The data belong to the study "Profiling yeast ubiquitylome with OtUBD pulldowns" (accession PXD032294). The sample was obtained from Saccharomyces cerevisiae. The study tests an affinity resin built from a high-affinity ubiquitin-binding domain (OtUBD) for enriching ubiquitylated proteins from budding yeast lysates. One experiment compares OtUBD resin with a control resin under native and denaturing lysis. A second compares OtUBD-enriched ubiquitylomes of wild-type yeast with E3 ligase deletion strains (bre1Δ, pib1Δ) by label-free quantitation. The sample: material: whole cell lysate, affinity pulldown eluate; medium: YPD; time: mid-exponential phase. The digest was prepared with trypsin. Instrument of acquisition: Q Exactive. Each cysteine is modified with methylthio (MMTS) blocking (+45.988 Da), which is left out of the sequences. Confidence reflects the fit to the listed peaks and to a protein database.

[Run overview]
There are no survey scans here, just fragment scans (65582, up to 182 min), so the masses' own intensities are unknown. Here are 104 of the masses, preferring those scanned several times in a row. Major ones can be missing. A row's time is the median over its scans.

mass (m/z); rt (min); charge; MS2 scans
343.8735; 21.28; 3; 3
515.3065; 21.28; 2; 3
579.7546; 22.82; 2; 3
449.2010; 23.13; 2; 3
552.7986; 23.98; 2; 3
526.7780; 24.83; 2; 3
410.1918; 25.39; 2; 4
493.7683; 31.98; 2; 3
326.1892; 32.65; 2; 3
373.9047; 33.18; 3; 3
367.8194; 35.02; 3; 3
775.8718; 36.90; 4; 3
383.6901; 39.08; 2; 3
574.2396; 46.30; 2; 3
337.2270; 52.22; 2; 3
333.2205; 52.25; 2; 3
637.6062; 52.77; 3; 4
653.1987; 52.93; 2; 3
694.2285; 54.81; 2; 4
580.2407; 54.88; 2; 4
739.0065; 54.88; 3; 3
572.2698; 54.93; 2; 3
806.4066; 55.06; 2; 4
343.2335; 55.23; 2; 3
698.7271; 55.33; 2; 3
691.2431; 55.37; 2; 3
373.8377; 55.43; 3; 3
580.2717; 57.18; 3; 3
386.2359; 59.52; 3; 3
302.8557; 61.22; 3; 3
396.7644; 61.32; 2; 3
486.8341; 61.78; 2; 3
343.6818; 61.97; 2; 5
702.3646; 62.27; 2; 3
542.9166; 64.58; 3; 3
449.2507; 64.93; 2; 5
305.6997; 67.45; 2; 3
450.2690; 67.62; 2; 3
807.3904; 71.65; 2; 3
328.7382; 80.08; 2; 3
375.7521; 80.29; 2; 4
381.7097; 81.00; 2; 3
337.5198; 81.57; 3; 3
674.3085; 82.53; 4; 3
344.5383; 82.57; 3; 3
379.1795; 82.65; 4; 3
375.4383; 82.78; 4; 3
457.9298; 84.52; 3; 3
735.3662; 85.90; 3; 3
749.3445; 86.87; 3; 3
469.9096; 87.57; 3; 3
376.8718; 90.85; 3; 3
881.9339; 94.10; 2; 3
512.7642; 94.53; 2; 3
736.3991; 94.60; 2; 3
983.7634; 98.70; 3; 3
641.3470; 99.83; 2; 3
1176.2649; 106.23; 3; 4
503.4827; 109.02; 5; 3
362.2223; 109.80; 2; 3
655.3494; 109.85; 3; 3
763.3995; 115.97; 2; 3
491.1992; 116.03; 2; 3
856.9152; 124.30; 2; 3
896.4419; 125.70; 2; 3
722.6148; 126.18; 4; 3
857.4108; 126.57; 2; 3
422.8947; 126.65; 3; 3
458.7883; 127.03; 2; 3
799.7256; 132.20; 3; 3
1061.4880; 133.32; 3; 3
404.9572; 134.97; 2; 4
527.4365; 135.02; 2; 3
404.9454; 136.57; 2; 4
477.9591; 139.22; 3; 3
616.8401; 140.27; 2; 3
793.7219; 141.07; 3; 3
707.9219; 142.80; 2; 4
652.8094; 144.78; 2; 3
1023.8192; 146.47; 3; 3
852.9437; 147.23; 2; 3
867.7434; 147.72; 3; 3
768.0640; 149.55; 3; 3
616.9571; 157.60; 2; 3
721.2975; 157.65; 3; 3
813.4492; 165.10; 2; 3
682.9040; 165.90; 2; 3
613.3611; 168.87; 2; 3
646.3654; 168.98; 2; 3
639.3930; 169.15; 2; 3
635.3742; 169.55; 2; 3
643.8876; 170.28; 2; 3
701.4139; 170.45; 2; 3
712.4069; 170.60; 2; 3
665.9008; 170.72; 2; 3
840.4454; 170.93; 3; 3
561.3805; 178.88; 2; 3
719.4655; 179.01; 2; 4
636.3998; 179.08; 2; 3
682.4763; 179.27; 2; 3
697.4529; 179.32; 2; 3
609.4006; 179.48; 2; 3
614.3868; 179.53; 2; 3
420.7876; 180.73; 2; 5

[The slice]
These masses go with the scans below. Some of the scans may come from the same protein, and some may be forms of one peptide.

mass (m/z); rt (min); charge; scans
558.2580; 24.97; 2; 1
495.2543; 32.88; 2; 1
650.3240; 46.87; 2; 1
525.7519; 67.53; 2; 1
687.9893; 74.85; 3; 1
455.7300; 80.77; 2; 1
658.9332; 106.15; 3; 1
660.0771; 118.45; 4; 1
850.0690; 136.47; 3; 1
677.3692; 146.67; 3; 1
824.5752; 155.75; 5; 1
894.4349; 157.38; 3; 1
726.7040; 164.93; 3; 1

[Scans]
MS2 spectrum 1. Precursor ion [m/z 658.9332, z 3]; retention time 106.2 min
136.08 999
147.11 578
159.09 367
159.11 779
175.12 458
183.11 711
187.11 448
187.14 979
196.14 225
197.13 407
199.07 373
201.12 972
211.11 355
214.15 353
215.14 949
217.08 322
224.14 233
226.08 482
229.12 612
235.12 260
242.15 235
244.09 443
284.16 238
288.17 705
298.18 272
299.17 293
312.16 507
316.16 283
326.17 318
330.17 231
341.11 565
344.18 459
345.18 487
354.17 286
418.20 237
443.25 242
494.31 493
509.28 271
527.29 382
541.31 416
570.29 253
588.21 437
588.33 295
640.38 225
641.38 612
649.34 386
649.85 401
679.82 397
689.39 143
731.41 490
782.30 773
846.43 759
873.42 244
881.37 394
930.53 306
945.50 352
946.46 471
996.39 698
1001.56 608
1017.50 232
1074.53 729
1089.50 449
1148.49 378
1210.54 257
Matches: {"ENDQYDTLDVGHYCEK": 0.90}
Matched peaks:
136.08 999 immonium Y
147.11 578 y1
159.09 367 n/a
159.11 779 n/a
175.12 458 n/a
183.11 711 n/a
187.11 448 n/a
187.14 979 n/a
196.14 225 n/a
197.13 407 n/a
199.07 373 n/a
201.12 972 n/a
211.11 355 n/a
214.15 353 n/a
215.14 949 n/a
217.08 322 n/a
224.14 233 n/a
226.08 482 b2-H2O
229.12 612 n/a
235.12 260 n/a
242.15 235 n/a
244.09 443 b2
284.16 238 n/a
288.17 705 n/a
298.18 272 n/a
299.17 293 n/a
312.16 507 n/a
316.16 283 n/a
326.17 318 n/a
330.17 231 n/a
341.11 565 b3-H2O
344.18 459 n/a
345.18 487 n/a
354.17 286 n/a
418.20 237 n/a
443.25 242 n/a
494.31 493 n/a
509.28 271 n/a
527.29 382 n/a
541.31 416 n/a
570.29 253 n/a
588.21 437 y4
588.33 295 n/a
640.38 225 n/a
641.38 612 n/a
649.34 386 n/a
649.85 401 n/a
679.82 397 n/a
689.39 143 n/a
731.41 490 n/a
782.30 773 y6
846.43 759 n/a
873.42 244 n/a
881.37 394 y7
930.53 306 n/a
945.50 352 n/a
946.46 471 n/a
996.39 698 y8
1001.56 608 n/a
1017.50 232 n/a
1074.53 729 n/a
1089.50 449 n/a
1148.49 378 n/a
1210.54 257 y10

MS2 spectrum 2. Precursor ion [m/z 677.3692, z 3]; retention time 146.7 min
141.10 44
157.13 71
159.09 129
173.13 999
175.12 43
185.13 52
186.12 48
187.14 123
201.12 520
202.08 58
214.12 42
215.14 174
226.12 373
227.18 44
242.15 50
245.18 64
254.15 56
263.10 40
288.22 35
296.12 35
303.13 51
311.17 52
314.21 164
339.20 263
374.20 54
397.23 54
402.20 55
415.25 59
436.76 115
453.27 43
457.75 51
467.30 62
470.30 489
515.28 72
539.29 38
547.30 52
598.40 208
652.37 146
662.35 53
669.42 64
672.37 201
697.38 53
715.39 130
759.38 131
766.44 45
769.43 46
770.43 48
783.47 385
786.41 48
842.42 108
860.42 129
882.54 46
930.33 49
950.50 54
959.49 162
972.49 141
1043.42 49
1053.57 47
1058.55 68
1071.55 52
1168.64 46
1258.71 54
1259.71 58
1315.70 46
Matches: {"SILTSNVFDGNVNAKPQLL": 0.99}
Matched peaks:
141.10 44 n/a
157.13 71 n/a
159.09 129 n/a
173.13 999 a2
175.12 43 n/a
185.13 52 n/a
186.12 48 NV-CO internal
187.14 123 LT-CO internal
201.12 520 b2
202.08 58 SN internal
214.12 42 NV internal
215.14 174 LT internal
226.12 373 PQ internal
227.18 44 y2-H2O
242.15 50 QL internal
245.18 64 y2
254.15 56 n/a
263.10 40 FD internal
288.22 35 n/a
296.12 35 n/a
303.13 51 TSN internal
311.17 52 n/a
314.21 164 b3
339.20 263 PQL internal
374.20 54 n/a
397.23 54 n/a
402.20 55 TSNV internal
415.25 59 b4
436.76 115 n/a
453.27 43 y4-NH3
457.75 51 n/a
467.30 62 KPQL internal
470.30 489 y4
515.28 72 n/a
539.29 38 n/a
547.30 52 n/a
598.40 208 y5
652.37 146 n/a
662.35 53 n/a
669.42 64 y6
672.37 201 n/a
697.38 53 b7-H2O
715.39 130 b7
759.38 131 n/a
766.44 45 y7-NH3
769.43 46 n/a
770.43 48 n/a
783.47 385 y7
786.41 48 n/a
842.42 108 n/a
860.42 129 n/a
882.54 46 y8
930.33 49 n/a
950.50 54 n/a
959.49 162 b9-H2O
972.49 141 n/a
1043.42 49 n/a
1053.57 47 n/a
1058.55 68 n/a
1071.55 52 n/a
1168.64 46 y11
1258.71 54 n/a
1259.71 58 n/a
1315.70 46 y12

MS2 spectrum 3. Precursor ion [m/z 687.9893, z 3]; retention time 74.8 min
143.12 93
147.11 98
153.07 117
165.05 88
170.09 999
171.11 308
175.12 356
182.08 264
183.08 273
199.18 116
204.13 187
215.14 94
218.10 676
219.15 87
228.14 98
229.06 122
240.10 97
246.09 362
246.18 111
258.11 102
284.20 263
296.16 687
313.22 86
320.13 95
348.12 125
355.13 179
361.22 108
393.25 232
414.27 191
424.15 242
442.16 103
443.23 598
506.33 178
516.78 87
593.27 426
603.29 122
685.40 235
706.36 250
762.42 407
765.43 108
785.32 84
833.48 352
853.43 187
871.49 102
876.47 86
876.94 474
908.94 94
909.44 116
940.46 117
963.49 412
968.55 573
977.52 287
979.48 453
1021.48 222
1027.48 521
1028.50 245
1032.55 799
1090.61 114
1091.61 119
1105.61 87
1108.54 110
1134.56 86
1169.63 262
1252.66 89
Matches: {"NMGGDSAIM[+15.9949]HPSQM[+15.9949]VISVR": 0.90}
Matched peaks:
143.12 93 n/a
147.11 98 n/a
153.07 117 n/a
165.05 88 n/a
170.09 999 n/a
171.11 308 n/a
175.12 356 y1
182.08 264 n/a
183.08 273 n/a
199.18 116 n/a
204.13 187 n/a
215.14 94 n/a
218.10 676 a2
219.15 87 n/a
228.14 98 n/a
229.06 122 b2-NH3
240.10 97 n/a
246.09 362 b2
246.18 111 n/a
258.11 102 n/a
284.20 263 n/a
296.16 687 n/a
313.22 86 n/a
320.13 95 n/a
348.12 125 n/a
355.13 179 n/a
361.22 108 y3
393.25 232 n/a
414.27 191 n/a
424.15 242 n/a
442.16 103 n/a
443.23 598 n/a
506.33 178 n/a
516.78 87 y9^2+
593.27 426 n/a
603.29 122 n/a
685.40 235 n/a
706.36 250 y12-H2O^2+
762.42 407 n/a
765.43 108 n/a
785.32 84 n/a
833.48 352 n/a
853.43 187 n/a
871.49 102 n/a
876.47 86 n/a
876.94 474 y17-CH4SO^2+
908.94 94 y17^2+
909.44 116 y17^2+ isotope
940.46 117 n/a
963.49 412 n/a
968.55 573 y9-CH4SO
977.52 287 n/a
979.48 453 n/a
1021.48 222 n/a
1027.48 521 n/a
1028.50 245 n/a
1032.55 799 y9
1090.61 114 n/a
1091.61 119 n/a
1105.61 87 y10-CH4SO
1108.54 110 n/a
1134.56 86 n/a
1169.63 262 n/a
1252.66 89 n/a

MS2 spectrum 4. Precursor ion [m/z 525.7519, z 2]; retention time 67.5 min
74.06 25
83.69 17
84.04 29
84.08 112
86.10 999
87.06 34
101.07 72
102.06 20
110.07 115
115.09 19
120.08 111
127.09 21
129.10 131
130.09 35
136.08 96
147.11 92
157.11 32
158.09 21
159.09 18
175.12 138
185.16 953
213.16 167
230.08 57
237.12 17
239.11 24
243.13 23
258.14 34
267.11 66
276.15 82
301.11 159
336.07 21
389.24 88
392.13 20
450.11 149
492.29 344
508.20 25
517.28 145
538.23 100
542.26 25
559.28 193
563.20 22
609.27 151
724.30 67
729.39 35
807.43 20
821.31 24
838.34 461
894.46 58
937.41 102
Matches: {"LVNDACIEK": 0.99}
Matched peaks:
74.06 25 n/a
83.69 17 n/a
84.04 29 immonium E-H2O
84.08 112 immonium K-NH3
86.10 999 immonium L/I
87.06 34 immonium N
101.07 72 n/a
102.06 20 immonium E
110.07 115 n/a
115.09 19 n/a
120.08 111 n/a
127.09 21 n/a
129.10 131 y1-H2O
130.09 35 y1-NH3
136.08 96 n/a
147.11 92 y1
157.11 32 n/a
158.09 21 n/a
159.09 18 n/a
175.12 138 n/a
185.16 953 a2
213.16 167 b2
230.08 57 ND internal
237.12 17 n/a
239.11 24 n/a
243.13 23 IE internal
258.14 34 y2-H2O
267.11 66 n/a
276.15 82 y2
301.11 159 NDA internal
336.07 21 DAC internal
389.24 88 y3
392.13 20 CIE internal
450.11 149 NDAC internal
492.29 344 n/a
508.20 25 n/a
517.28 145 n/a
538.23 100 y4
542.26 25 n/a
559.28 193 n/a
563.20 22 n/a
609.27 151 y5
724.30 67 y6
729.39 35 n/a
807.43 20 n/a
821.31 24 y7-NH3
838.34 461 y7
894.46 58 n/a
937.41 102 y8

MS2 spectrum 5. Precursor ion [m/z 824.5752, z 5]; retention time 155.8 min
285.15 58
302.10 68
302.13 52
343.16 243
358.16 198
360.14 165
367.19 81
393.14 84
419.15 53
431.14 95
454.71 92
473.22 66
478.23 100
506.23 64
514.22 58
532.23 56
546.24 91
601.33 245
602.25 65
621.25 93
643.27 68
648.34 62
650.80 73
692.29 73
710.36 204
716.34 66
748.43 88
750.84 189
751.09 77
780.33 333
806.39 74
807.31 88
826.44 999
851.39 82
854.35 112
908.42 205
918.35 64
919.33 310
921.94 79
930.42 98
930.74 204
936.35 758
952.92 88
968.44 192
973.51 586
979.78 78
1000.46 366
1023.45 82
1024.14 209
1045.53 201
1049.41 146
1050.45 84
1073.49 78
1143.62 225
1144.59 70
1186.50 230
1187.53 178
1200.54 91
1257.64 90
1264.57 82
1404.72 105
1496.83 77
Matches: {"LDNYDADEIAPLCIEHDLKEEAFEIYDKHEM[+15.9949]YGK": 0.99}
Matched peaks:
285.15 58 n/a
302.10 68 DAD internal
302.13 52 n/a
343.16 243 b3
358.16 198 n/a
360.14 165 PLC internal
367.19 81 y3
393.14 84 DNY internal
419.15 53 n/a
431.14 95 DADE internal
454.71 92 y7^2+
473.22 66 PLCI internal
478.23 100 a4
506.23 64 b4
514.22 58 y4
532.23 56 n/a
546.24 91 n/a
601.33 245 n/a
602.25 65 n/a
621.25 93 b5
643.27 68 y5
648.34 62 n/a
650.80 73 n/a
692.29 73 b6
710.36 204 n/a
716.34 66 n/a
748.43 88 n/a
750.84 189 n/a
751.09 77 n/a
780.33 333 y6
806.39 74 n/a
807.31 88 b7
826.44 999 n/a
851.39 82 n/a
854.35 112 n/a
908.42 205 y7
918.35 64 b8-H2O
919.33 310 b8-NH3
921.94 79 n/a
930.42 98 y22^3+
930.74 204 n/a
936.35 758 b8
952.92 88 y15^2+
968.44 192 n/a
973.51 586 n/a
979.78 78 n/a
1000.46 366 y24^3+
1023.45 82 y8
1024.14 209 y25^3+
1045.53 201 n/a
1049.41 146 n/a
1050.45 84 n/a
1073.49 78 y17^2+
1143.62 225 n/a
1144.59 70 n/a
1186.50 230 y9
1187.53 178 n/a
1200.54 91 n/a
1257.64 90 n/a
1264.57 82 n/a
1404.72 105 n/a
1496.83 77 n/a

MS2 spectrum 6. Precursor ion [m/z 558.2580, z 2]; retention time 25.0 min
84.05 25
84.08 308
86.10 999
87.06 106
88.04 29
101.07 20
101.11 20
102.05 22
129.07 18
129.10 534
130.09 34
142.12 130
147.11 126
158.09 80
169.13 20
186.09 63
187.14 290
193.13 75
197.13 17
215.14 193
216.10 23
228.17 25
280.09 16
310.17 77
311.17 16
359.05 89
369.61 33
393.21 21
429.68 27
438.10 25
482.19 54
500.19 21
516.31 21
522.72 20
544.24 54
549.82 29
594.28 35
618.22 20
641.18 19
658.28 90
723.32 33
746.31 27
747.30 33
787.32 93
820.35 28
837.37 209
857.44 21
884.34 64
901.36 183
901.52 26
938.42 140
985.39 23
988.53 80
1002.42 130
Matches: {"ITNENSM[+15.9949]YK": 0.99}
Matched peaks:
84.05 25 immonium E-H2O
84.08 308 immonium K-NH3
86.10 999 immonium L/I
87.06 106 immonium N
88.04 29 n/a
101.07 20 n/a
101.11 20 immonium K
102.05 22 immonium E
129.07 18 n/a
129.10 534 y1-H2O
130.09 34 y1-NH3
142.12 130 n/a
147.11 126 y1
158.09 80 n/a
169.13 20 n/a
186.09 63 n/a
187.14 290 a2
193.13 75 n/a
197.13 17 b2-H2O
215.14 193 b2
216.10 23 TN internal
228.17 25 n/a
280.09 16 n/a
310.17 77 y2
311.17 16 b3-H2O
359.05 89 n/a
369.61 33 n/a
393.21 21 y3-CH4SO
429.68 27 n/a
438.10 25 n/a
482.19 54 n/a
500.19 21 n/a
516.31 21 n/a
522.72 20 n/a
544.24 54 y4
549.82 29 n/a
594.28 35 y5-CH4SO
618.22 20 n/a
641.18 19 n/a
658.28 90 y5
723.32 33 y6-CH4SO
746.31 27 n/a
747.30 33 n/a
787.32 93 y6
820.35 28 n/a
837.37 209 y7-CH4SO
857.44 21 n/a
884.34 64 y7-NH3
901.36 183 y7
901.52 26 n/a
938.42 140 y8-CH4SO
985.39 23 y8-NH3
988.53 80 n/a
1002.42 130 y8

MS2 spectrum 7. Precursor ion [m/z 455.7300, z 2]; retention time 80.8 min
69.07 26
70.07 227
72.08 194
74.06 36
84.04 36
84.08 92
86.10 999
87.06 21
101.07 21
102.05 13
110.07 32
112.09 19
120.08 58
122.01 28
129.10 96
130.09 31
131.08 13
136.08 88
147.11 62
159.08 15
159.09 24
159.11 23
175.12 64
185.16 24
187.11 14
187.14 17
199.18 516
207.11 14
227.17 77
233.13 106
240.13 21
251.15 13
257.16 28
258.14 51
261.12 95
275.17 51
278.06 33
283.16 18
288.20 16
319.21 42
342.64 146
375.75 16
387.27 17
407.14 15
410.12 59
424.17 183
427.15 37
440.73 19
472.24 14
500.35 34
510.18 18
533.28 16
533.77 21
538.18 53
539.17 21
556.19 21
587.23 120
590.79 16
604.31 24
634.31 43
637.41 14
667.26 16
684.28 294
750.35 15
Matches: {"IIPYCQK": 0.99}
Matched peaks:
69.07 26 n/a
70.07 227 immonium P
72.08 194 n/a
74.06 36 n/a
84.04 36 immonium Q-NH3
84.08 92 immonium K-NH3
86.10 999 immonium L/I
87.06 21 n/a
101.07 21 immonium Q
102.05 13 n/a
110.07 32 n/a
112.09 19 n/a
120.08 58 n/a
122.01 28 n/a
129.10 96 y1-H2O
130.09 31 y1-NH3
131.08 13 n/a
136.08 88 immonium Y
147.11 62 y1
159.08 15 n/a
159.09 24 n/a
159.11 23 n/a
175.12 64 n/a
185.16 24 n/a
187.11 14 n/a
187.14 17 n/a
199.18 516 a2
207.11 14 n/a
227.17 77 b2
233.13 106 PY-CO internal
240.13 21 n/a
251.15 13 n/a
257.16 28 y2-H2O
258.14 51 y2-NH3
261.12 95 PY internal
275.17 51 y2
278.06 33 CQ internal
283.16 18 n/a
288.20 16 n/a
319.21 42 n/a
342.64 146 y5^2+
375.75 16 n/a
387.27 17 n/a
407.14 15 y3-NH3
410.12 59 PYC internal
424.17 183 y3
427.15 37 n/a
440.73 19 n/a
472.24 14 n/a
500.35 34 n/a
510.18 18 n/a
533.28 16 n/a
533.77 21 n/a
538.18 53 PYCQ internal
539.17 21 n/a
556.19 21 n/a
587.23 120 y4
590.79 16 n/a
604.31 24 n/a
634.31 43 n/a
637.41 14 n/a
667.26 16 y5-NH3
684.28 294 y5
750.35 15 n/a

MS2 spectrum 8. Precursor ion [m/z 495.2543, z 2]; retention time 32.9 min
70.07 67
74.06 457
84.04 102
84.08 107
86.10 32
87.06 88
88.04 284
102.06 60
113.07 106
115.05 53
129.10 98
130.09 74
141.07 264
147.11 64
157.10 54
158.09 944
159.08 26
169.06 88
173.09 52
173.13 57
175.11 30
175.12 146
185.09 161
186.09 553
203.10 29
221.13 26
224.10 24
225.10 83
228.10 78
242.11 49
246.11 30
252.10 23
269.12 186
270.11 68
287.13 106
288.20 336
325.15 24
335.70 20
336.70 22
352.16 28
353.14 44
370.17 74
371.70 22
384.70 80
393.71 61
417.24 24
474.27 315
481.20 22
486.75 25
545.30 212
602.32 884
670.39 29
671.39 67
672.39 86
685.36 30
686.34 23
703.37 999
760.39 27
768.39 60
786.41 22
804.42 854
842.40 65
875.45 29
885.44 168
Matches: {"NATTGAGELR": 0.99}
Matched peaks:
70.07 67 n/a
74.06 457 immonium T
84.04 102 immonium E-H2O
84.08 107 n/a
86.10 32 immonium L/I
87.06 88 a1
88.04 284 n/a
102.06 60 immonium E
113.07 106 n/a
115.05 53 n/a
129.10 98 n/a
130.09 74 n/a
141.07 264 TG-H2O internal
147.11 64 n/a
157.10 54 n/a
158.09 944 a2
159.08 26 TG internal
169.06 88 b2-NH3
173.09 52 AT internal
173.13 57 n/a
175.11 30 TT-CO internal
175.12 146 y1
185.09 161 TT-H2O internal
186.09 553 b2
203.10 29 TT internal
221.13 26 n/a
224.10 24 n/a
225.10 83 n/a
228.10 78 n/a
242.11 49 n/a
246.11 30 n/a
252.10 23 n/a
269.12 186 b3-H2O
270.11 68 b3-NH3
287.13 106 b3
288.20 336 y2
325.15 24 n/a
335.70 20 n/a
336.70 22 n/a
352.16 28 n/a
353.14 44 n/a
370.17 74 b4-H2O
371.70 22 n/a
384.70 80 n/a
393.71 61 y8-H2O^2+
417.24 24 y3
474.27 315 y4
481.20 22 n/a
486.75 25 n/a
545.30 212 y5
602.32 884 y6
670.39 29 n/a
671.39 67 n/a
672.39 86 n/a
685.36 30 y7-H2O
686.34 23 y7-NH3
703.37 999 y7
760.39 27 n/a
768.39 60 n/a
786.41 22 y8-H2O
804.42 854 y8
842.40 65 n/a
875.45 29 n/a
885.44 168 n/a

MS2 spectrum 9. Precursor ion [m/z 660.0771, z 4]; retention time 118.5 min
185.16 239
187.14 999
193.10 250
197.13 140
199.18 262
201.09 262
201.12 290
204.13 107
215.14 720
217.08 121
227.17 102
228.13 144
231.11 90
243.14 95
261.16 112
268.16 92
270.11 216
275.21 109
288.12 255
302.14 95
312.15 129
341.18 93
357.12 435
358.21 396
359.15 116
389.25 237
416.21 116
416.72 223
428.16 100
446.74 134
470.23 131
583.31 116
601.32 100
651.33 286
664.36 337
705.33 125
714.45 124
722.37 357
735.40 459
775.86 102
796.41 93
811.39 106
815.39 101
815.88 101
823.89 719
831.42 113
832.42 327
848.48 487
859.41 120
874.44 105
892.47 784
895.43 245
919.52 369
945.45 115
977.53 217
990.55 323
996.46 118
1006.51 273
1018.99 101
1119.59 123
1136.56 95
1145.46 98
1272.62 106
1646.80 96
Matches: {"ITAESVFTAAPYNHENGIACINKK": 0.99}
Matched peaks:
185.16 239 n/a
187.14 999 a2
193.10 250 n/a
197.13 140 b2-H2O
199.18 262 n/a
201.09 262 AE internal
201.12 290 n/a
204.13 107 n/a
215.14 720 b2
217.08 121 ES internal
227.17 102 n/a
228.13 144 IN internal
231.11 90 n/a
243.14 95 NK internal
261.16 112 n/a
268.16 92 b3-H2O
270.11 216 AES-H2O internal
275.21 109 y2
288.12 255 AES internal
302.14 95 n/a
312.15 129 n/a
341.18 93 TAAP internal
357.12 435 n/a
358.21 396 n/a
359.15 116 n/a
389.25 237 y3
416.21 116 n/a
416.72 223 n/a
428.16 100 n/a
446.74 134 y8^2+
470.23 131 n/a
583.31 116 b6-H2O
601.32 100 b6
651.33 286 y5
664.36 337 n/a
705.33 125 y6-NH3
714.45 124 n/a
722.37 357 y6
735.40 459 n/a
775.86 102 n/a
796.41 93 n/a
811.39 106 n/a
815.39 101 n/a
815.88 101 n/a
823.89 719 y14^2+
831.42 113 b8-H2O
832.42 327 n/a
848.48 487 n/a
859.41 120 y15^2+
874.44 105 n/a
892.47 784 y8
895.43 245 n/a
919.52 369 n/a
945.45 115 y17^2+
977.53 217 n/a
990.55 323 n/a
996.46 118 n/a
1006.51 273 y9
1018.99 101 y18^2+
1119.59 123 n/a
1136.56 95 n/a
1145.46 98 n/a
1272.62 106 y11
1646.80 96 n/a
Likely also present: LSEAALAFEAAVK (2+, m/z 660.36): b2 201.12, y6 664.36, y7 735.40, y8 848.48, y9 919.52, y11 1119.59

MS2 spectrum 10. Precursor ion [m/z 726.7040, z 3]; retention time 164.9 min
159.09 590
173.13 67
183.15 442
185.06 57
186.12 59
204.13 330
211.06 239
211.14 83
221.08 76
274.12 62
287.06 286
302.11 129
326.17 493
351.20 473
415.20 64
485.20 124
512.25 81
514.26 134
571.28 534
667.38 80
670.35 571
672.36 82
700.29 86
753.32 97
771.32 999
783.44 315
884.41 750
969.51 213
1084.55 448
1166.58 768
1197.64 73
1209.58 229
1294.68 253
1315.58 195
Matches: {"CVVHTNALPIDWLVGYFGK": 0.99}
Matched peaks:
159.09 590 immonium W
173.13 67 n/a
183.15 442 LP-CO internal
185.06 57 n/a
186.12 59 y2-H2O
204.13 330 y2
211.06 239 n/a
211.14 83 LP internal
221.08 76 a2
274.12 62 DW-CO internal
287.06 286 n/a
302.11 129 DW internal
326.17 493 PID internal
351.20 473 y3
415.20 64 IDW internal
485.20 124 b4
512.25 81 PIDW internal
514.26 134 y4
571.28 534 y5
667.38 80 n/a
670.35 571 y6
672.36 82 n/a
700.29 86 b6
753.32 97 n/a
771.32 999 b7
783.44 315 y7
884.41 750 b8
969.51 213 y8
1084.55 448 y9
1166.58 768 n/a
1197.64 73 n/a
1209.58 229 n/a
1294.68 253 y11
1315.58 195 n/a

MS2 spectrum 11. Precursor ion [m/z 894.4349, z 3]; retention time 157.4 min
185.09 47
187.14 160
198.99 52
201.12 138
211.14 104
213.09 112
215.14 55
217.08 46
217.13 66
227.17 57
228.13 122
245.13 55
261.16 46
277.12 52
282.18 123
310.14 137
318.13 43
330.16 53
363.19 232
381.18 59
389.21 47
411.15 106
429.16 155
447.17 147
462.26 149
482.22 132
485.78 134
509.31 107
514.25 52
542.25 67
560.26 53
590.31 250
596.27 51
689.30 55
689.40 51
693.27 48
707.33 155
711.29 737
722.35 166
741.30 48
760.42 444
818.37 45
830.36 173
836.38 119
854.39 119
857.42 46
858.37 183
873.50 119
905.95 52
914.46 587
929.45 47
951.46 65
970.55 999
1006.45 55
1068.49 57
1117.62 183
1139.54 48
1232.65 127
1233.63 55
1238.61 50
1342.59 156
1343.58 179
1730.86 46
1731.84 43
Matches: {"ETTDIFFPPDATNDFPIAVQVSEK": 0.99}
Matched peaks:
185.09 47 n/a
187.14 160 n/a
198.99 52 n/a
201.12 138 n/a
211.14 104 PI internal
213.09 112 b2-H2O
215.14 55 n/a
217.08 46 TD internal
217.13 66 FP-CO internal
227.17 57 n/a
228.13 122 VQ internal
245.13 55 FP internal
261.16 46 IF internal
277.12 52 n/a
282.18 123 PIA internal
310.14 137 PPD internal
318.13 43 TTD internal
330.16 53 TDI internal
363.19 232 y3
381.18 59 PPDA internal
389.21 47 n/a
411.15 106 n/a
429.16 155 b4-H2O
447.17 147 b4
462.26 149 y4
482.22 132 PPDAT internal
485.78 134 y9^2+
509.31 107 PIAVQ internal
514.25 52 n/a
542.25 67 b5-H2O
560.26 53 b5
590.31 250 y5
596.27 51 PPDATN internal
689.30 55 n/a
689.40 51 n/a
693.27 48 n/a
707.33 155 b6
711.29 737 n/a
722.35 166 n/a
741.30 48 n/a
760.42 444 y7
818.37 45 n/a
830.36 173 n/a
836.38 119 b7-H2O
854.39 119 b7
857.42 46 y16-NH3^2+
858.37 183 n/a
873.50 119 y8
905.95 52 y17-NH3^2+
914.46 587 y17^2+
929.45 47 n/a
951.46 65 n/a
970.55 999 y9
1006.45 55 n/a
1068.49 57 n/a
1117.62 183 y10
1139.54 48 n/a
1232.65 127 y11
1233.63 55 n/a
1238.61 50 n/a
1342.59 156 n/a
1343.58 179 n/a
1730.86 46 y16
1731.84 43 n/a

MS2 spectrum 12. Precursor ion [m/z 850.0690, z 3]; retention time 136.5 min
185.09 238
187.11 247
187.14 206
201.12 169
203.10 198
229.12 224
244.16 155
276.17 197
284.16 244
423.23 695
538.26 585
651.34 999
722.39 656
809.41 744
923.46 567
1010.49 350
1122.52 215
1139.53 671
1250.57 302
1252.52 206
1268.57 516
Matches: {"TTVSPYNSIESVEESNSALDFTR selected as M+2": 0.95}
Matched peaks:
185.09 238 b2-H2O
187.11 247 VS internal
187.14 206 n/a
201.12 169 TV internal
203.10 198 b2
229.12 224 VE internal
244.16 155 n/a
276.17 197 y2
284.16 244 b3-H2O
423.23 695 y3
538.26 585 y4
651.34 999 y5
722.39 656 y6
809.41 744 y7
923.46 567 y8
1010.49 350 y9
1122.52 215 y10-NH3
1139.53 671 y10
1250.57 302 y11-H2O
1252.52 206 n/a
1268.57 516 y11

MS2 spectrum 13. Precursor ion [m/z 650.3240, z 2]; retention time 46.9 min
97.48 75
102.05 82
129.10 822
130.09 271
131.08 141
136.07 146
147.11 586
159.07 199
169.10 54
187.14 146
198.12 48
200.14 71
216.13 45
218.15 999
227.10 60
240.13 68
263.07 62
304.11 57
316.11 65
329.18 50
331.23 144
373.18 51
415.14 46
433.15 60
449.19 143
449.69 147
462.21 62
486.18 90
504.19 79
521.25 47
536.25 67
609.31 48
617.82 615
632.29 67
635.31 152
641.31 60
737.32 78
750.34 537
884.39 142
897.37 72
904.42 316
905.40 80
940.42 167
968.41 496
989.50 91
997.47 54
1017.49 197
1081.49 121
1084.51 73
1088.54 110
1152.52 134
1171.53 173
Matches: {"KSSLFSESGTEK": 0.99}
Matched peaks:
97.48 75 n/a
102.05 82 immonium E
129.10 822 y1-H2O
130.09 271 y1-NH3
131.08 141 n/a
136.07 146 n/a
147.11 586 y1
159.07 199 n/a
169.10 54 n/a
187.14 146 n/a
198.12 48 b2-H2O
200.14 71 n/a
216.13 45 b2
218.15 999 n/a
227.10 60 n/a
240.13 68 n/a
263.07 62 n/a
304.11 57 n/a
316.11 65 n/a
329.18 50 n/a
331.23 144 n/a
373.18 51 n/a
415.14 46 n/a
433.15 60 n/a
449.19 143 n/a
449.69 147 n/a
462.21 62 b9^2+
486.18 90 n/a
504.19 79 n/a
521.25 47 y5
536.25 67 n/a
609.31 48 n/a
617.82 615 n/a
632.29 67 y6-H2O
635.31 152 n/a
641.31 60 parent-H2O^2+
737.32 78 y7
750.34 537 n/a
884.39 142 y8
897.37 72 n/a
904.42 316 n/a
905.40 80 n/a
940.42 167 n/a
968.41 496 n/a
989.50 91 n/a
997.47 54 y9
1017.49 197 n/a
1081.49 121 n/a
1084.51 73 y10
1088.54 110 n/a
1152.52 134 n/a
1171.53 173 y11
Likely also present: RSEYVDM[+15.9949]AIAK (2+, m/z 649.82): y2 218.15, y3 331.23, b5 635.31, b7 897.37, b8 968.41, b9 1081.49, b10 1152.52

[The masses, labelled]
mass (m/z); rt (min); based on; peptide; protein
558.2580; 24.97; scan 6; ITNENSM[+15.9949]YK; CHC1
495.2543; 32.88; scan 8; NATTGAGELR; CHC1
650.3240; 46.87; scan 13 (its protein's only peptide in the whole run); KSSLFSESGTEK; SSU1 (rests on one peptide)
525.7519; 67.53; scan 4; LVNDACIEK; CHC1
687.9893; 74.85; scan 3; NMGGDSAIM[+15.9949]HPSQM[+15.9949]VISVR; CHC1
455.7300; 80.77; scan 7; IIPYCQK; CHC1
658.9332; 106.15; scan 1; ENDQYDTLDVGHYCEK; CHC1
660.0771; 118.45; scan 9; ITAESVFTAAPYNHENGIACINKK; CHC1
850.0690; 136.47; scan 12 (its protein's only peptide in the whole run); TTVSPYNSIESVEESNSALDFTR selected as M+2; SSU1 (rests on one peptide)
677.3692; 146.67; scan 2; SILTSNVFDGNVNAKPQLL; CHC1
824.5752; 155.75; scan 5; LDNYDADEIAPLCIEHDLKEEAFEIYDKHEM[+15.9949]YGK; CHC1
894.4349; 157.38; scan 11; ETTDIFFPPDATNDFPIAVQVSEK; CHC1
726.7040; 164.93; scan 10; CVVHTNALPIDWLVGYFGK; CHC1

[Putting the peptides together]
- Scans 1, 2, 3, 4, 5, 6, 7, 8, 9, 10 and 11: 11 peptides of Clathrin heavy chain (CHC1, P22137). These scans cover residues 64-82, 126-144, 226-235, 252-275, 304-327, 505-511, 645-663, 902-917, 939-947, 1053-1086 and 1261-1269 of its 1653 residues.
- Scans 12 and 13: 2 peptides of Sulfite efflux pump SSU1 (SSU1, P41930). These scans cover residues 422-456 of its 458 residues.